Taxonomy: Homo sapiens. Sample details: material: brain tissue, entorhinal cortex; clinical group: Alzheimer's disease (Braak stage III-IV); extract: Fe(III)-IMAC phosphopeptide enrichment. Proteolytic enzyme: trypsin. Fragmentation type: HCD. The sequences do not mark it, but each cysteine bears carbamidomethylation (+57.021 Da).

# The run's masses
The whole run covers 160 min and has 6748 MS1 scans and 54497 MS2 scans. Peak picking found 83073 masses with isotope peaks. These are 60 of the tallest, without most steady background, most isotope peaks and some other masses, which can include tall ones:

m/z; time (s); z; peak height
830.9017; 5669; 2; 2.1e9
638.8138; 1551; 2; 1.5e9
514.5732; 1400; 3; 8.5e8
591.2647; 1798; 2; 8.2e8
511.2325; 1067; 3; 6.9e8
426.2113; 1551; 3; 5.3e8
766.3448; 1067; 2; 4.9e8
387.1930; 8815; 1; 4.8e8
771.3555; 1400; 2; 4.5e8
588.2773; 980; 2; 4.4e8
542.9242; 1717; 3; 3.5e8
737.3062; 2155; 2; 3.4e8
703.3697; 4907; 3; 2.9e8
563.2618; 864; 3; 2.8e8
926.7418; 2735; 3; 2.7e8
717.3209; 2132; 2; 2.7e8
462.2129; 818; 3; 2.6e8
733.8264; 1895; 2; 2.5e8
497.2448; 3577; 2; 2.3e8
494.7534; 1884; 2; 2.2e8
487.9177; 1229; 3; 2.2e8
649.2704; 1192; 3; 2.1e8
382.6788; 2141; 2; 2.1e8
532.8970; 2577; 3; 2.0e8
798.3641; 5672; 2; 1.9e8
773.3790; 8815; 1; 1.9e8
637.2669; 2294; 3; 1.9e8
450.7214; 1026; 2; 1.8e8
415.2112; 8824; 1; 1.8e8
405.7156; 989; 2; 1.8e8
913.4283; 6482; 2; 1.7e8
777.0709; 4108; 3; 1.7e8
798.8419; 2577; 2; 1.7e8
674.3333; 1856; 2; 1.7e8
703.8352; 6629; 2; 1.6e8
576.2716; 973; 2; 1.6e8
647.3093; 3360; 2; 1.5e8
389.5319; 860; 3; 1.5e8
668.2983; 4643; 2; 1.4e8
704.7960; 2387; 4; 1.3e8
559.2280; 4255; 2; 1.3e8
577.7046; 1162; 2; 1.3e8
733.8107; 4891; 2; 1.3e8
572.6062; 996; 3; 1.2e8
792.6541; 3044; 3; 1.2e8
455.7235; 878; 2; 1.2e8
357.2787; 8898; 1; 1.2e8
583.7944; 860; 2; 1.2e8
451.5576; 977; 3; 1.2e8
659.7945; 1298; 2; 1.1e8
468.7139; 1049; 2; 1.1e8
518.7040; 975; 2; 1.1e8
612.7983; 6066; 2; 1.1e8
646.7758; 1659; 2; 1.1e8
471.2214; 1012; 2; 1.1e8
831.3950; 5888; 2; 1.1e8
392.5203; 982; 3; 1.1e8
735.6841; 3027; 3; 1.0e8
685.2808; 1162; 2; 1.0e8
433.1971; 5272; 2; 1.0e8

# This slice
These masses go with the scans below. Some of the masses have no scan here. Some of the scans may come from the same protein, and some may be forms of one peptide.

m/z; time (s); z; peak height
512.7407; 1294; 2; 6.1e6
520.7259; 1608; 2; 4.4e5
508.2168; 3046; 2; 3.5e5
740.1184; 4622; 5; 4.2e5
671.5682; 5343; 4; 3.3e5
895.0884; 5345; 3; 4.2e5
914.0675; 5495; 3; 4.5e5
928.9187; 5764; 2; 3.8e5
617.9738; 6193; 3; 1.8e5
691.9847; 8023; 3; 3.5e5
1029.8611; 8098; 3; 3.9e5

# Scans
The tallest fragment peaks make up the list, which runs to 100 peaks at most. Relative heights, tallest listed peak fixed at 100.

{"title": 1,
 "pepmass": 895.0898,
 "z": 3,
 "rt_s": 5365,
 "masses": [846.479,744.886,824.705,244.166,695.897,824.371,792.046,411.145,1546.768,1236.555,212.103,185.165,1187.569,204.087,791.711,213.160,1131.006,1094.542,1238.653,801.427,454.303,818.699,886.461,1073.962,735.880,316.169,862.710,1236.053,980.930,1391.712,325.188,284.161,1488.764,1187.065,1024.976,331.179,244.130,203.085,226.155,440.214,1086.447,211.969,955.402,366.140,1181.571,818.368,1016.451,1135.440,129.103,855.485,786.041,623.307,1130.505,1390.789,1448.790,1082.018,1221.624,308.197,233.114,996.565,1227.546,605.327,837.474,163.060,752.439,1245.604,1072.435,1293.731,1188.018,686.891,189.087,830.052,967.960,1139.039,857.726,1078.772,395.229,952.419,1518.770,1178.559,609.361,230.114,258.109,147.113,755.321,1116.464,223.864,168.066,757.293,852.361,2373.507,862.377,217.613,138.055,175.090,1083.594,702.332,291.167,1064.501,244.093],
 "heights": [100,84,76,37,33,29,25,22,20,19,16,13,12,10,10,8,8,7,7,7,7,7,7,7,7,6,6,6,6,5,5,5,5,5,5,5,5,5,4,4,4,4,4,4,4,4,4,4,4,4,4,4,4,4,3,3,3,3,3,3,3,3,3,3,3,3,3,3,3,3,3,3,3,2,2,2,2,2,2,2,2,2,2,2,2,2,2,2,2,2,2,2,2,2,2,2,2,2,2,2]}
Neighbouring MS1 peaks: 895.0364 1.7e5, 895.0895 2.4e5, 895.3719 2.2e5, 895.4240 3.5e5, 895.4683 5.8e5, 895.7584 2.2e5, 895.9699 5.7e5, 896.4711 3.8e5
Assignment: IVPNIDAGSIISDTERS(ph)DDGKESGK
Confidence in the match: weak, 40%
Competing matches: IVPNIDAGSIIS(ph)DTERSDDGKESGK - very weak, 35%; IVPNIDAGSIISDT(ph)ERSDDGKESGK - very weak, 15%
Peaks accounted for, assuming the first:
| m/z | ion |
|---|---|
| 147.11 | y1 |
| 291.17 | y3 |
| 605.33 | y6 |
| 852.36 | y15(2+) |
| 952.42 | y17(2+) |
| 980.93 | y18(2+) |
| 1016.45 | y19(2+) |
| 1073.96 | y20(2+) |
| 1130.51 | y21(2+) |
| 1236.05 | y23(2+) |
| 824.37 | y23(3+) |
| 213.16 | b2 |
| 129.10 | y1-H2O |
| 1024.98 | y20-H3PO4(2+) |
| 1187.07 | y23-H3PO4(2+) |
| 1227.55 | y23-NH3(2+) |
| 185.17 | a2 |
| 824.71 | y23(3+) iso1 |
| 1131.01 | y21(2+) iso1 |
| 1187.57 | y23-H3PO4(2+) iso1 |

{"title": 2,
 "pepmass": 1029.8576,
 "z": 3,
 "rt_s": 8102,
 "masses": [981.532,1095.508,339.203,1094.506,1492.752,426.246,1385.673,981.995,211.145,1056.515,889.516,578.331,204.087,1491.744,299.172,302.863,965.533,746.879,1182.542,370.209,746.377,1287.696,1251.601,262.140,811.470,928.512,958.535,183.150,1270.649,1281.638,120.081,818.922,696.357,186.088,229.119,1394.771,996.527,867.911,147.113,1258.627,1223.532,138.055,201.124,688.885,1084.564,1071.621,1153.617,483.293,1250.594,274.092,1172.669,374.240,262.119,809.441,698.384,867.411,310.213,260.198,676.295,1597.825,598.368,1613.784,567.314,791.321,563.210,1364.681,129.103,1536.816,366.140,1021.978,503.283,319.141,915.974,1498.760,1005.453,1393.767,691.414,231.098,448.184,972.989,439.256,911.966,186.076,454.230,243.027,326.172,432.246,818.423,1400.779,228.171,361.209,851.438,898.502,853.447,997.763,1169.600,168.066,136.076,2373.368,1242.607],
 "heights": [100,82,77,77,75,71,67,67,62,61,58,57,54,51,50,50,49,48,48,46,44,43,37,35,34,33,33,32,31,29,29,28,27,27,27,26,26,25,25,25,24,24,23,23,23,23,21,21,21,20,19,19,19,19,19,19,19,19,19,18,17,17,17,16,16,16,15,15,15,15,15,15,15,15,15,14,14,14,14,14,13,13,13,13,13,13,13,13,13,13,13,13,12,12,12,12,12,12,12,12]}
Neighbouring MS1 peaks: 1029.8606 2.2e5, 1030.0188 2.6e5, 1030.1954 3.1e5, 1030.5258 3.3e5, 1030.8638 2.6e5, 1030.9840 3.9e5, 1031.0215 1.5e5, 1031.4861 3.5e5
Assignment: NAIAITNISSSDAPLQPLVSS(ph)PSLQAAVDK
Confidence in the match: strong, 85%
Competing matches: NAIAITNISSSDAPLQPLVS(ph)SPSLQAAVDK - very weak, 10%
Peaks accounted for, assuming the first:
| m/z | ion |
|---|---|
| 147.11 | y1 |
| 262.14 | y2 |
| 361.21 | y3 |
| 432.25 | y4 |
| 503.28 | y5 |
| 928.51 | y9 |
| 1095.51 | y10 |
| 1182.54 | y11 |
| 1491.74 | y14 |
| 746.38 | y14(2+) |
| 186.09 | b2 |
| 299.17 | b3 |
| 370.21 | b4 |
| 483.29 | b5 |
| 698.38 | b7 |
| 811.47 | b8 |
| 898.50 | b9 |
| 1258.63 | b13 |
| 129.10 | y1-H2O |
| 1084.56 | y11-H3PO4 |
| 1393.77 | y14-H3PO4 |
| 567.31 | b6-NH3 |
| 310.21 | internal-PLV |
| 339.20 | internal-PLQ |
| 746.88 | y14(2+) iso1 |
| 1492.75 | y14 iso1 |

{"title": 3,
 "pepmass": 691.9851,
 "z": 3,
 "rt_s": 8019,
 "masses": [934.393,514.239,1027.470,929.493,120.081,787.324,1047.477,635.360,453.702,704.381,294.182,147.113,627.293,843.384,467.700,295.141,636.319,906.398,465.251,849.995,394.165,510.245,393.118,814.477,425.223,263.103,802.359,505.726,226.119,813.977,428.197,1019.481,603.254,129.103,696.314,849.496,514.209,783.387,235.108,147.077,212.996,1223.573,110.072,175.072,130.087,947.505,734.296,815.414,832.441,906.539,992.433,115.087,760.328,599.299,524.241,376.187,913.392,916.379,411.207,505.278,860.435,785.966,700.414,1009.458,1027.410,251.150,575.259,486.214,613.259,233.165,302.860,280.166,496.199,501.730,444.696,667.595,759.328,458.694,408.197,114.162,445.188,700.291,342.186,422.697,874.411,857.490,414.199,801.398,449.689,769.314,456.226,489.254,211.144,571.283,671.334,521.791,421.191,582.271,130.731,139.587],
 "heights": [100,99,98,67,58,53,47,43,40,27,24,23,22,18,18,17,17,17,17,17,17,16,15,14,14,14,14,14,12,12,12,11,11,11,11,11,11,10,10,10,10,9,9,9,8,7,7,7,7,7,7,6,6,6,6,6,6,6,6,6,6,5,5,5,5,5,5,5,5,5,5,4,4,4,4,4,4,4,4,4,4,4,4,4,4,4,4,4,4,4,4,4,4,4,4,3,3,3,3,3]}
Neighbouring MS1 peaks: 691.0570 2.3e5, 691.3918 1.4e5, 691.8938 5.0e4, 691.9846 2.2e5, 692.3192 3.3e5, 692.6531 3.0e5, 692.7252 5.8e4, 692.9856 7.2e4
Assignment: SSAMHLCFLPQS(ph)PLMFK
Confidence in the match: very strong, 99%
Peaks accounted for:
| m/z | ion |
|---|---|
| 147.11 | y1 |
| 294.18 | y2 |
| 425.22 | y3 |
| 635.36 | y5 |
| 802.36 | y6 |
| 1027.47 | y8 |
| 514.24 | y8(2+) |
| 175.07 | b2 |
| 514.21 | b5 |
| 627.29 | b6 |
| 787.32 | b7 |
| 394.17 | b7(2+) |
| 934.39 | b8 |
| 467.70 | b8(2+) |
| 1047.48 | b9 |
| 524.24 | b9(2+) |
| 129.10 | y1-H2O |
| 130.09 | y1-NH3 |
| 408.20 | y3-NH3 |
| 704.38 | y6-H3PO4 |
| 832.44 | y7-H3PO4 |
| 913.39 | y7-NH3 |
| 929.49 | y8-H3PO4 |
| 1009.46 | y8-H2O |
| 465.25 | y8-H3PO4(2+) |
| 505.73 | y8-NH3(2+) |
| 521.79 | y9-H3PO4(2+) |
| 496.20 | b5-H2O |
| 769.31 | b7-H2O |
| 916.38 | b8-H2O |
| 458.69 | b8-H2O(2+) |
| 147.08 | a2 |
| 486.21 | a5 |
| 599.30 | a6 |
| 759.33 | a7 |
| 906.40 | a8 |
| 1019.48 | a9 |
| 211.14 | internal-LP |
| 226.12 | internal-PQ |
| 251.15 | internal-HL |
| 342.19 | internal-PLM |
| 393.12 | internal-PQS(ph) |
| 421.19 | internal-LCF |
| 489.25 | internal-PLMF |
| 603.25 | internal-PQS(ph)PL |
| 734.30 | internal-PQS(ph)PLM |
| 110.07 | imm. H |
| 120.08 | imm. F |

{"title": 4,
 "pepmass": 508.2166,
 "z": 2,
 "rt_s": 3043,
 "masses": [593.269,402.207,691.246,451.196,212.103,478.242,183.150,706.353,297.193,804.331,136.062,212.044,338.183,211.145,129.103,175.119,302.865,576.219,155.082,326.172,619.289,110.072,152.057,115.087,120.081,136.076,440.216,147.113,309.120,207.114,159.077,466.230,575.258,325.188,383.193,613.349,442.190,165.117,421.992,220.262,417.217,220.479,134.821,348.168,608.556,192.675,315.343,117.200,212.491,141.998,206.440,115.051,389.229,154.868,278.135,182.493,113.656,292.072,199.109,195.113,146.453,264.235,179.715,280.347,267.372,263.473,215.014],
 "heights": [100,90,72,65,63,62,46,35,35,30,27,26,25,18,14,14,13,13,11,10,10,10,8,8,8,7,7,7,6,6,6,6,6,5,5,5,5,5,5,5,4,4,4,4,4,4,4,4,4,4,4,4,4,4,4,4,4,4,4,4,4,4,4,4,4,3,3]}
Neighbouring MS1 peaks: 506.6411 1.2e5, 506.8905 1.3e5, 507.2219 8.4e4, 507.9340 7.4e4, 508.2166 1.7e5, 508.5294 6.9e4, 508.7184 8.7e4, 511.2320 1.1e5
Assignment: GGPLDGT(ph)YR
Confidence in the match: very strong, 99%
Peaks accounted for:
| m/z | ion |
|---|---|
| 175.12 | y1 |
| 338.18 | y2 |
| 576.22 | y4 |
| 691.25 | y5 |
| 804.33 | y6 |
| 451.20 | y7(2+) |
| 115.05 | b2 |
| 212.10 | b3 |
| 325.19 | b4 |
| 440.22 | b5 |
| 478.24 | y4-H3PO4 |
| 593.27 | y5-H3PO4 |
| 706.35 | y6-H3PO4 |
| 402.21 | y7-H3PO4(2+) |
| 442.19 | y7-H2O(2+) |
| 297.19 | a4 |
| 155.08 | internal-GP |
| 183.15 | internal-PL-CO |
| 211.15 | internal-PL |
| 326.17 | internal-PLD |
| 383.19 | internal-GPLD |
| 136.08 | imm. Y |

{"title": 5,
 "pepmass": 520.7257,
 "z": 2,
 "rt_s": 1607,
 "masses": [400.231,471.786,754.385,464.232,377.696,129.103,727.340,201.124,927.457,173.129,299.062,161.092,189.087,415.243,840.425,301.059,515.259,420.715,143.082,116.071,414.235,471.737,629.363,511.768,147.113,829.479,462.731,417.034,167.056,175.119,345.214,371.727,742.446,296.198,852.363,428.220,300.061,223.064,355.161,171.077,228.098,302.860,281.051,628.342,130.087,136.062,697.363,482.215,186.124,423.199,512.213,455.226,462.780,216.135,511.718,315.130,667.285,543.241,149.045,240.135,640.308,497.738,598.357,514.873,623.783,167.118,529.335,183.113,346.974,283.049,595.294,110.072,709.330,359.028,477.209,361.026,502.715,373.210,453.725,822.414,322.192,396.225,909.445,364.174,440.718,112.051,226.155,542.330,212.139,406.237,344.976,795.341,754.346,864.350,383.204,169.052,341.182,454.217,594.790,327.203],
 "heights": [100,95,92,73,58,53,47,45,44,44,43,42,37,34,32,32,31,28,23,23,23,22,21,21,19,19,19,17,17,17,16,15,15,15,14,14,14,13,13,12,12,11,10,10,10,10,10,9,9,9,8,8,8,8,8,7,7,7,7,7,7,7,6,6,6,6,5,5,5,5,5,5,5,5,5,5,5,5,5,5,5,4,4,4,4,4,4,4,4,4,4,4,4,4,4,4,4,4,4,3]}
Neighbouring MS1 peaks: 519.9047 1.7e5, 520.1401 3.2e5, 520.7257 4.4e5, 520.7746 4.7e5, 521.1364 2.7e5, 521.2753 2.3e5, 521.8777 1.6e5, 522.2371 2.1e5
Assignment: STGS(ph)LDPQR
Confidence in the match: very strong, 99%
Peaks accounted for:
| m/z | ion |
|---|---|
| 175.12 | y1 |
| 400.23 | y3 |
| 515.26 | y4 |
| 628.34 | y5 |
| 795.34 | y6 |
| 852.36 | y7 |
| 477.21 | y8(2+) |
| 189.09 | b2 |
| 383.20 | y3-NH3 |
| 697.36 | y6-H3PO4 |
| 754.39 | y7-H3PO4 |
| 377.70 | y7-H3PO4(2+) |
| 171.08 | b2-H2O |
| 228.10 | b3-H2O |
| 315.13 | b4-H3PO4 |
| 543.24 | b6-H3PO4 |
| 161.09 | a2 |
| 471.74 | precursor-H3PO4(2+) |
| 511.72 | precursor-H2O(2+) |
| 512.21 | precursor-NH3(2+) |

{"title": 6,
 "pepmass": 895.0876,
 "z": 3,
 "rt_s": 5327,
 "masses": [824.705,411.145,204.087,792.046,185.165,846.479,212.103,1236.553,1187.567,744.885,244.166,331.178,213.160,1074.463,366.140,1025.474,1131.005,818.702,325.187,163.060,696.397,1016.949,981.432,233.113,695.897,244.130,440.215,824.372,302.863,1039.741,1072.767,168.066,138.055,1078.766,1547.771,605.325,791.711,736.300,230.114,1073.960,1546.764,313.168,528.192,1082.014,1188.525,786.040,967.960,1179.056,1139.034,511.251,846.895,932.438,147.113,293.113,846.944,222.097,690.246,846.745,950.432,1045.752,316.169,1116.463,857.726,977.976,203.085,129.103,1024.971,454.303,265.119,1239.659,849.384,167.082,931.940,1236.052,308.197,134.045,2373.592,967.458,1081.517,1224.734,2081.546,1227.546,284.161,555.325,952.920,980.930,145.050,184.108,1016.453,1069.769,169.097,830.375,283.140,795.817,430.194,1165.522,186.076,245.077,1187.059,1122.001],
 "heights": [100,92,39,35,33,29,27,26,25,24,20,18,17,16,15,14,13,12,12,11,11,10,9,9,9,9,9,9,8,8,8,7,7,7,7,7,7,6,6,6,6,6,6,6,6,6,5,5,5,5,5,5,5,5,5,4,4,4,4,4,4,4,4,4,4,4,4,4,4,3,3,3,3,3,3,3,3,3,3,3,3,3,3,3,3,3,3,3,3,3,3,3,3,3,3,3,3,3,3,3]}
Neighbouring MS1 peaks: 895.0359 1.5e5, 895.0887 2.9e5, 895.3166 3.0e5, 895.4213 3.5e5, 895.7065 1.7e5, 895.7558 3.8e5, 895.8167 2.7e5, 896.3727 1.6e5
Assignment: IVPNIDAGSIIS(ph)DTERSDDGKESGK
Confidence in the match: weak, 40%
Competing matches: IVPNIDAGSIISDTERS(ph)DDGKESGK - very weak, 35%; IVPNIDAGSIISDT(ph)ERSDDGKESGK - very weak, 10%; something unlisted - very weak, 15%
Peaks accounted for, assuming the first:
| m/z | ion |
|---|---|
| 147.11 | y1 |
| 605.33 | y6 |
| 795.82 | y14(2+) |
| 980.93 | y18(2+) |
| 1016.45 | y19(2+) |
| 1073.96 | y20(2+) |
| 1236.05 | y23(2+) |
| 824.37 | y23(3+) |
| 213.16 | b2 |
| 129.10 | y1-H2O |
| 931.94 | y18-H3PO4(2+) |
| 967.46 | y19-H3PO4(2+) |
| 1024.97 | y20-H3PO4(2+) |
| 1081.52 | y21-H3PO4(2+) |
| 1187.06 | y23-H3PO4(2+) |
| 1227.55 | y23-NH3(2+) |
| 1188.53 | b22-NH3(2+) |
| 185.17 | a2 |
| 932.44 | y18-H3PO4(2+) iso1 |
| 967.96 | y19-H3PO4(2+) iso1 |
| 1074.46 | y20(2+) iso1 |
| 1082.01 | y21-H3PO4(2+) iso1 |

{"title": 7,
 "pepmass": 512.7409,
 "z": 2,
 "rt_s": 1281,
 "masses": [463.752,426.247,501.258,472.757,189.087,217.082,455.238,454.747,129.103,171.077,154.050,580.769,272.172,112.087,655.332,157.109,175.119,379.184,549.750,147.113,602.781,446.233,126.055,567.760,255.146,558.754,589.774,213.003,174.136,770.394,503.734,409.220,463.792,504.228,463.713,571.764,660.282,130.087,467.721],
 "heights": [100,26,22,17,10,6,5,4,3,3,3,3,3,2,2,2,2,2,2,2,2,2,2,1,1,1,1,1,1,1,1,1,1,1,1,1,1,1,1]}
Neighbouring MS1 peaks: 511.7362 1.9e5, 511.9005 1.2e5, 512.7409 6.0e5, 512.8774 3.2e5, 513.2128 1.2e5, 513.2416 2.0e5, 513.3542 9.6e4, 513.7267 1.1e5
Assignment: RQFS(ph)PGPR
Confidence in the match: very strong, 99%
Peaks accounted for:
| m/z | ion |
|---|---|
| 175.12 | y1 |
| 272.17 | y2 |
| 426.25 | y4 |
| 157.11 | y1-H2O |
| 255.15 | y2-NH3 |
| 409.22 | y4-NH3 |
| 770.39 | y7-H3PO4 |
| 501.26 | b4-H3PO4 |
| 655.33 | b6-H3PO4 |
| 463.75 | precursor-H3PO4(2+) |
| 503.73 | precursor-H2O(2+) |
| 504.23 | precursor-NH3(2+) |
| 112.09 | imm. R-NH3 |

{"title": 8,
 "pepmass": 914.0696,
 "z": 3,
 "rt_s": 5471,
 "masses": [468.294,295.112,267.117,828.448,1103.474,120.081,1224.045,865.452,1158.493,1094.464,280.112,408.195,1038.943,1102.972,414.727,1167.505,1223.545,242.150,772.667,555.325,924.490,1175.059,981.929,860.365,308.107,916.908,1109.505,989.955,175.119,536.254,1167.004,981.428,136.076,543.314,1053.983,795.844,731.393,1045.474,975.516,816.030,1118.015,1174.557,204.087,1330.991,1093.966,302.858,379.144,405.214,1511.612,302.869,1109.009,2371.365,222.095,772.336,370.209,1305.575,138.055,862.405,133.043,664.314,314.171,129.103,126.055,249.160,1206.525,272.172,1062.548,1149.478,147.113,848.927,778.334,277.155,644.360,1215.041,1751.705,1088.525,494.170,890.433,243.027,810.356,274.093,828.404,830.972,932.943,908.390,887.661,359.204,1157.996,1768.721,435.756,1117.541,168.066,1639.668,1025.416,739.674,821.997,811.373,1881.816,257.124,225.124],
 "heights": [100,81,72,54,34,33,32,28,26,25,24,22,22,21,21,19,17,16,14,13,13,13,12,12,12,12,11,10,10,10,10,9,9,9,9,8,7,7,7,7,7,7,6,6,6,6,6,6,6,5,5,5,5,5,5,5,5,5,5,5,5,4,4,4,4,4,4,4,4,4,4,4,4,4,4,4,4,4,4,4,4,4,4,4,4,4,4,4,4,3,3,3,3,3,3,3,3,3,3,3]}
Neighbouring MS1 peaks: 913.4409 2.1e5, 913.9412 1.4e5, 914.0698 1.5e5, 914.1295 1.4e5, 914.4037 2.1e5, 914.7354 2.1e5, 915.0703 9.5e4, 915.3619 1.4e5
Assignment: MYLQQDELEEEEDERGPT(ph)PPVR
Confidence in the match: very strong, 99%
Peaks accounted for:
| m/z | ion |
|---|---|
| 175.12 | y1 |
| 468.29 | y4 |
| 1088.53 | y9 |
| 795.84 | y13(2+) |
| 860.37 | y14(2+) |
| 916.91 | y15(2+) |
| 981.43 | y16(2+) |
| 1038.94 | y17(2+) |
| 1102.97 | y18(2+) |
| 1167.00 | y19(2+) |
| 778.33 | y19(3+) |
| 1223.55 | y20(2+) |
| 816.03 | y20(3+) |
| 295.11 | b2 |
| 408.20 | b3 |
| 536.25 | b4 |
| 664.31 | b5 |
| 908.39 | b7 |
| 811.37 | y14-H3PO4(2+) |
| 989.96 | y17-H3PO4(2+) |
| 1053.98 | y18-H3PO4(2+) |
| 1093.97 | y18-H2O(2+) |
| 1094.46 | y18-NH3(2+) |
| 1118.02 | y19-H3PO4(2+) |
| 1158.00 | y19-H2O(2+) |
| 1158.49 | y19-NH3(2+) |
| 1174.56 | y20-H3PO4(2+) |
| 1215.04 | y20-NH3(2+) |
| 267.12 | a2 |
| 242.15 | internal-LQ |
| 249.16 | internal-YL-CO |
| 257.12 | internal-QQ |
| 277.16 | internal-YL |
| 370.21 | internal-LQQ |
| 405.21 | internal-YLQ |
| 136.08 | imm. Y |
| 981.93 | y16(2+) iso1 |
| 1103.47 | y18(2+) iso1 |
| 1167.51 | y19(2+) iso1 |
| 1175.06 | y20-H3PO4(2+) iso1 |
| 1224.05 | y20(2+) iso1 |

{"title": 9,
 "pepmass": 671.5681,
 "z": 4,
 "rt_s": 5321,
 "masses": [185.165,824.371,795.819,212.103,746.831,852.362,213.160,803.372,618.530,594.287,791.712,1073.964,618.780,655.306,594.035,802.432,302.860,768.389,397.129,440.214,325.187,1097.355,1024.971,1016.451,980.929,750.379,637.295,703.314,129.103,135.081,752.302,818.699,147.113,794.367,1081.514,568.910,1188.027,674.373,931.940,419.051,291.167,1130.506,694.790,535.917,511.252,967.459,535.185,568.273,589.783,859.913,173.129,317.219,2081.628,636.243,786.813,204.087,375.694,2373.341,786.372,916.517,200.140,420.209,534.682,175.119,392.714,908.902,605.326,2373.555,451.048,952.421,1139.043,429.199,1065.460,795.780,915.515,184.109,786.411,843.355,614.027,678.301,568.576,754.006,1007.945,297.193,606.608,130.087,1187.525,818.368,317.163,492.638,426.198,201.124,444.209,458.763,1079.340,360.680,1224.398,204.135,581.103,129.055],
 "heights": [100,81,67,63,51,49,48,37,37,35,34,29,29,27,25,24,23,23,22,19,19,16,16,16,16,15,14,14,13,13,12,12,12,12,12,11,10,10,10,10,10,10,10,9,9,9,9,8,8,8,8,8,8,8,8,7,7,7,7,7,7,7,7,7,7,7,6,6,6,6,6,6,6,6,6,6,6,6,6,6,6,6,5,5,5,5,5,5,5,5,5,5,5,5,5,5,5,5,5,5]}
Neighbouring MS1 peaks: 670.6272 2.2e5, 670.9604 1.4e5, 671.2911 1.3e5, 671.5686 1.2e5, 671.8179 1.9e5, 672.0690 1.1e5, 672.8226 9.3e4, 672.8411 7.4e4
Assignment: IVPNIDAGSIISDTERS(ph)DDGKESGK
Confidence in the match: very strong, 98%
Peaks accounted for:
| m/z | ion |
|---|---|
| 147.11 | y1 |
| 204.14 | y2 |
| 291.17 | y3 |
| 420.21 | y4 |
| 605.33 | y6 |
| 360.68 | y7(2+) |
| 694.79 | y12(2+) |
| 752.30 | y13(2+) |
| 795.82 | y14(2+) |
| 852.36 | y15(2+) |
| 568.58 | y15(3+) |
| 908.90 | y16(2+) |
| 952.42 | y17(2+) |
| 980.93 | y18(2+) |
| 1016.45 | y19(2+) |
| 1073.96 | y20(2+) |
| 1130.51 | y21(2+) |
| 754.01 | y21(3+) |
| 1187.53 | y22(2+) |
| 824.37 | y23(3+) |
| 618.53 | y23(4+) |
| 213.16 | b2 |
| 129.10 | y1-H2O |
| 130.09 | y1-NH3 |
| 746.83 | y14-H3PO4(2+) |
| 786.81 | y14-H2O(2+) |
| 803.37 | y15-H3PO4(2+) |
| 843.36 | y15-H2O(2+) |
| 859.91 | y16-H3PO4(2+) |
| 931.94 | y18-H3PO4(2+) |
| 967.46 | y19-H3PO4(2+) |
| 1007.95 | y19-NH3(2+) |
| 1024.97 | y20-H3PO4(2+) |
| 1081.51 | y21-H3PO4(2+) |
| 185.17 | a2 |
| 173.13 | internal-SI-CO |
| 184.11 | internal-PN-CO |
| 201.12 | internal-SI |
| 212.10 | internal-PN |
| 325.19 | internal-PNI |
| 440.21 | internal-PNID |
| 511.25 | internal-PNIDA |
| 568.27 | internal-PNIDAG |
| 568.91 | y15(3+) iso1 |
| 618.78 | y23(4+) iso1 |
| 1188.03 | y22(2+) iso1 |

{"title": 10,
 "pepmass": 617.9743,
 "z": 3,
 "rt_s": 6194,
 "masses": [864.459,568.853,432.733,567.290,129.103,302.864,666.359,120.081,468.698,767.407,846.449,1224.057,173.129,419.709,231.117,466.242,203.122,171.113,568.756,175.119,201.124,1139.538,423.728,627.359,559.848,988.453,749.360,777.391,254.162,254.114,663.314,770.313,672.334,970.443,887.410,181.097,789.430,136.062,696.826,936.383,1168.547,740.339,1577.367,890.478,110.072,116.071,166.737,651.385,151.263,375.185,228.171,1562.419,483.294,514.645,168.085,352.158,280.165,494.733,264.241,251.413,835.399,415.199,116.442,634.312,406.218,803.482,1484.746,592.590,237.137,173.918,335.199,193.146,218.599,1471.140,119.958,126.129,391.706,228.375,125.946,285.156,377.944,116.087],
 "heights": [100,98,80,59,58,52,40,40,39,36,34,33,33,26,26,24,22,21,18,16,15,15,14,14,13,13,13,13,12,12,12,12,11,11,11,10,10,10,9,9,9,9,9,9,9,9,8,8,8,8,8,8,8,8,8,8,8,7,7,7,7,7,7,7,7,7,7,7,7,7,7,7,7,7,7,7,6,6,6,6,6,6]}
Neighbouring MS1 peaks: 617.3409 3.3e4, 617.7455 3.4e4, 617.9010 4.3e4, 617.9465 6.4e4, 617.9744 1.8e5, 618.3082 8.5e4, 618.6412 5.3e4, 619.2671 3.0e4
Assignment: KVPS(ph)FTFTPTVTYQR
Confidence in the match: moderate, 75%
Competing matches: KVPSFT(ph)FTPTVTYQR - very weak, 25%
Peaks accounted for, assuming the first:
| m/z | ion |
|---|---|
| 175.12 | y1 |
| 466.24 | y3 |
| 567.29 | y4 |
| 666.36 | y5 |
| 767.41 | y6 |
| 864.46 | y7 |
| 432.73 | y7(2+) |
| 228.17 | b2 |
| 740.34 | b6 |
| 887.41 | b7 |
| 988.45 | b8 |
| 494.73 | b8(2+) |
| 846.45 | y7-H2O |
| 423.73 | y7-H2O(2+) |
| 672.33 | y11-NH3(2+) |
| 789.43 | b7-H3PO4 |
| 890.48 | b8-H3PO4 |
| 970.44 | b8-H2O |
| 1168.55 | b10-H2O |
| 634.31 | b11-H2O(2+) |
| 120.08 | imm. F |

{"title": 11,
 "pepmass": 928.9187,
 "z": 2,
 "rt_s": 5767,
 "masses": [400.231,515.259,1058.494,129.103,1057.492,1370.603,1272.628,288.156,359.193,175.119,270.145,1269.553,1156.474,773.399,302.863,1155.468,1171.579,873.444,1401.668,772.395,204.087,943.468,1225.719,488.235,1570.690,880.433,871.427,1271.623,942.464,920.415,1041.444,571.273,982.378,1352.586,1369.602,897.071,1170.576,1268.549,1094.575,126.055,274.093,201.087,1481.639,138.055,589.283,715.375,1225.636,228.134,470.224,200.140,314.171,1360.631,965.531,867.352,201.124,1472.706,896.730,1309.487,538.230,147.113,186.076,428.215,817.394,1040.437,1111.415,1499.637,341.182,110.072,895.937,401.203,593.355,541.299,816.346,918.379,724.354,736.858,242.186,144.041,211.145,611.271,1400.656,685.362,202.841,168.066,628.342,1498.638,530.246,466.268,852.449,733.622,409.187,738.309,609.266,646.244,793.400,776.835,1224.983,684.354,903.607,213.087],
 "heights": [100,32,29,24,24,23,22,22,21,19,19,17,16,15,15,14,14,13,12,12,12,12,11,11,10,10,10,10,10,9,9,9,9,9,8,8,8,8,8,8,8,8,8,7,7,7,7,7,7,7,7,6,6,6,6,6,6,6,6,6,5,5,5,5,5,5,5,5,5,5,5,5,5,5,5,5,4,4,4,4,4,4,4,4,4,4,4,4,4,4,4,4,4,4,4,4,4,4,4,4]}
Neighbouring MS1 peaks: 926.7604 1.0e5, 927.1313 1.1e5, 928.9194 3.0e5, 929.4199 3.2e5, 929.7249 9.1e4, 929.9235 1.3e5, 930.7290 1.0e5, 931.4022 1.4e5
Relative to scan 5, this peptide measures about 816.39 Da heavier. The peaks in common include scan 5's y1, y3, y4 and y5.
Assignment: SSLAETLDS(ph)TGSLDPQR
Confidence in the match: very strong, 98%
Peaks accounted for:
| m/z | ion |
|---|---|
| 175.12 | y1 |
| 400.23 | y3 |
| 515.26 | y4 |
| 628.34 | y5 |
| 715.38 | y6 |
| 772.40 | y7 |
| 873.44 | y8 |
| 1040.44 | y9 |
| 1155.47 | y10 |
| 1268.55 | y11 |
| 1369.60 | y12 |
| 1498.64 | y13 |
| 288.16 | b3 |
| 359.19 | b4 |
| 488.24 | b5 |
| 589.28 | b6 |
| 817.39 | b8 |
| 942.46 | y9-H3PO4 |
| 1057.49 | y10-H3PO4 |
| 1170.58 | y11-H3PO4 |
| 1271.62 | y12-H3PO4 |
| 1352.59 | y12-NH3 |
| 1400.66 | y13-H3PO4 |
| 776.84 | y14-NH3(2+) |
| 270.15 | b3-H2O |
| 341.18 | b4-H2O |
| 470.22 | b5-H2O |
| 571.27 | b6-H2O |
| 684.35 | b7-H2O |
| 201.09 | internal-AE |
| 201.12 | internal-SL |
| 213.09 | internal-DP |
| 314.17 | internal-LAE |
| 401.20 | internal-SLAE |
| 1058.49 | y10-H3PO4 iso1 |
| 1156.47 | y10 iso1 |
| 1499.64 | y13 iso1 |

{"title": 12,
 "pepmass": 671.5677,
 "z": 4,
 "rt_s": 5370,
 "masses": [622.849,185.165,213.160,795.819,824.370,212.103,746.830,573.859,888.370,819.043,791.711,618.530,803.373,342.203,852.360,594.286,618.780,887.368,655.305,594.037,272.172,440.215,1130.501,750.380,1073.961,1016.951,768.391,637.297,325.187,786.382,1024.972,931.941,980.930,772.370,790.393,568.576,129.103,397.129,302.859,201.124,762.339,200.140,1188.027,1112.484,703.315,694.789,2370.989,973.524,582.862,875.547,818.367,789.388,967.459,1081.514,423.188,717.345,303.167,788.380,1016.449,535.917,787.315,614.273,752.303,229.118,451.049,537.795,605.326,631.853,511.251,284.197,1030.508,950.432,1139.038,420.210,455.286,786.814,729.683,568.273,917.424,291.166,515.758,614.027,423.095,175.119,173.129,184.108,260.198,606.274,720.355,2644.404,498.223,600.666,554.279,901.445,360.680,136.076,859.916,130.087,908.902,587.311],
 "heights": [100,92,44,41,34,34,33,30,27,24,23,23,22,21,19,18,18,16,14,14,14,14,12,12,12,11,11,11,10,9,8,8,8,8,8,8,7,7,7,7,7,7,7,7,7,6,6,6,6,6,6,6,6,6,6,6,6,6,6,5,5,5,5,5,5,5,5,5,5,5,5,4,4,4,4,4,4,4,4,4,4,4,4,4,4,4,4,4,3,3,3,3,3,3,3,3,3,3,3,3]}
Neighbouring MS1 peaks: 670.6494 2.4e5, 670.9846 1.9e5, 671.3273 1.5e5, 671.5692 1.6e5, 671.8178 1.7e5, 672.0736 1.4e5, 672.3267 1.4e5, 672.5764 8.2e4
The same precursor as scan 9. Shared peaks include that scan's y15(3+), y16(2+), y18(2+), y19(2+), y20(2+), y21(2+), y23(3+) and y23(4+).
Assignment: IVPNIDAGSIISDTERS(ph)DDGKESGK
Confidence in the match: strong, 95%
Peaks accounted for:
| m/z | ion |
|---|---|
| 291.17 | y3 |
| 420.21 | y4 |
| 605.33 | y6 |
| 303.17 | y6(2+) |
| 720.36 | y7 |
| 360.68 | y7(2+) |
| 694.79 | y12(2+) |
| 752.30 | y13(2+) |
| 795.82 | y14(2+) |
| 852.36 | y15(2+) |
| 568.58 | y15(3+) |
| 908.90 | y16(2+) |
| 606.27 | y16(3+) |
| 980.93 | y18(2+) |
| 1016.45 | y19(2+) |
| 1073.96 | y20(2+) |
| 1130.50 | y21(2+) |
| 824.37 | y23(3+) |
| 618.53 | y23(4+) |
| 213.16 | b2 |
| 129.10 | y1-H2O |
| 130.09 | y1-NH3 |
| 587.31 | y6-H2O |
| 746.83 | y14-H3PO4(2+) |
| 786.81 | y14-H2O(2+) |
| 803.37 | y15-H3PO4(2+) |
| 859.92 | y16-H3PO4(2+) |
| 931.94 | y18-H3PO4(2+) |
| 967.46 | y19-H3PO4(2+) |
| 1024.97 | y20-H3PO4(2+) |
| 1081.51 | y21-H3PO4(2+) |
| 185.17 | a2 |
| 325.19 | internal-PNI |
| 440.22 | internal-PNID |
| 511.25 | internal-PNIDA |
| 568.27 | internal-PNIDAG |
| 618.78 | y23(4+) iso1 |
| 787.32 | y14-H2O(2+) iso1 |
| 1016.95 | y19(2+) iso1 |

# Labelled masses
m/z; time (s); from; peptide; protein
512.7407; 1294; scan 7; RQFS(ph)PGPR; NBEA
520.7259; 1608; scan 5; STGS(ph)LDPQR; SLC23A2
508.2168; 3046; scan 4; GGPLDGT(ph)YR; CA2
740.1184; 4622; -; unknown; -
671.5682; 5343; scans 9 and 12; IVPNIDAGSIISDTERS(ph)DDGKESGK; NBEA
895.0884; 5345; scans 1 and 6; IVPNIDAGSIISDTERS(ph)DDGKESGK (site uncertain); NBEA
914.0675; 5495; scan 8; MYLQQDELEEEEDERGPT(ph)PPVR; ROBO1
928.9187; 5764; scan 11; SSLAETLDS(ph)TGSLDPQR; SLC23A2
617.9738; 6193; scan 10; KVPS(ph)FTFTPTVTYQR (site uncertain); ROBO1
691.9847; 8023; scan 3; SSAMHLCFLPQS(ph)PLMFK; NBEA
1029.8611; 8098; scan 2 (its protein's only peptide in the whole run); NAIAITNISSSDAPLQPLVSS(ph)PSLQAAVDK (site uncertain); SMAP1 (rests on one peptide)

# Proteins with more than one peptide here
- Scans 1, 3, 6, 7, 9 and 12: 3 peptides of Neurobeachin (NBEA, Q8NFP9). These scans cover residues 1251-1275, 1318-1325 and 2564-2580 of its 2946 residues.
- Scans 5 and 11: 2 peptides of Solute carrier family 23 member 2 (SLC23A2, Q9UGH3). These scans cover residues 70-86 of its 650 residues.
- Scans 8 and 10: 2 peptides of Roundabout homolog 1 (ROBO1, Q9Y6N7). These scans cover residues 937-951 and 1223-1244 of its 1651 residues.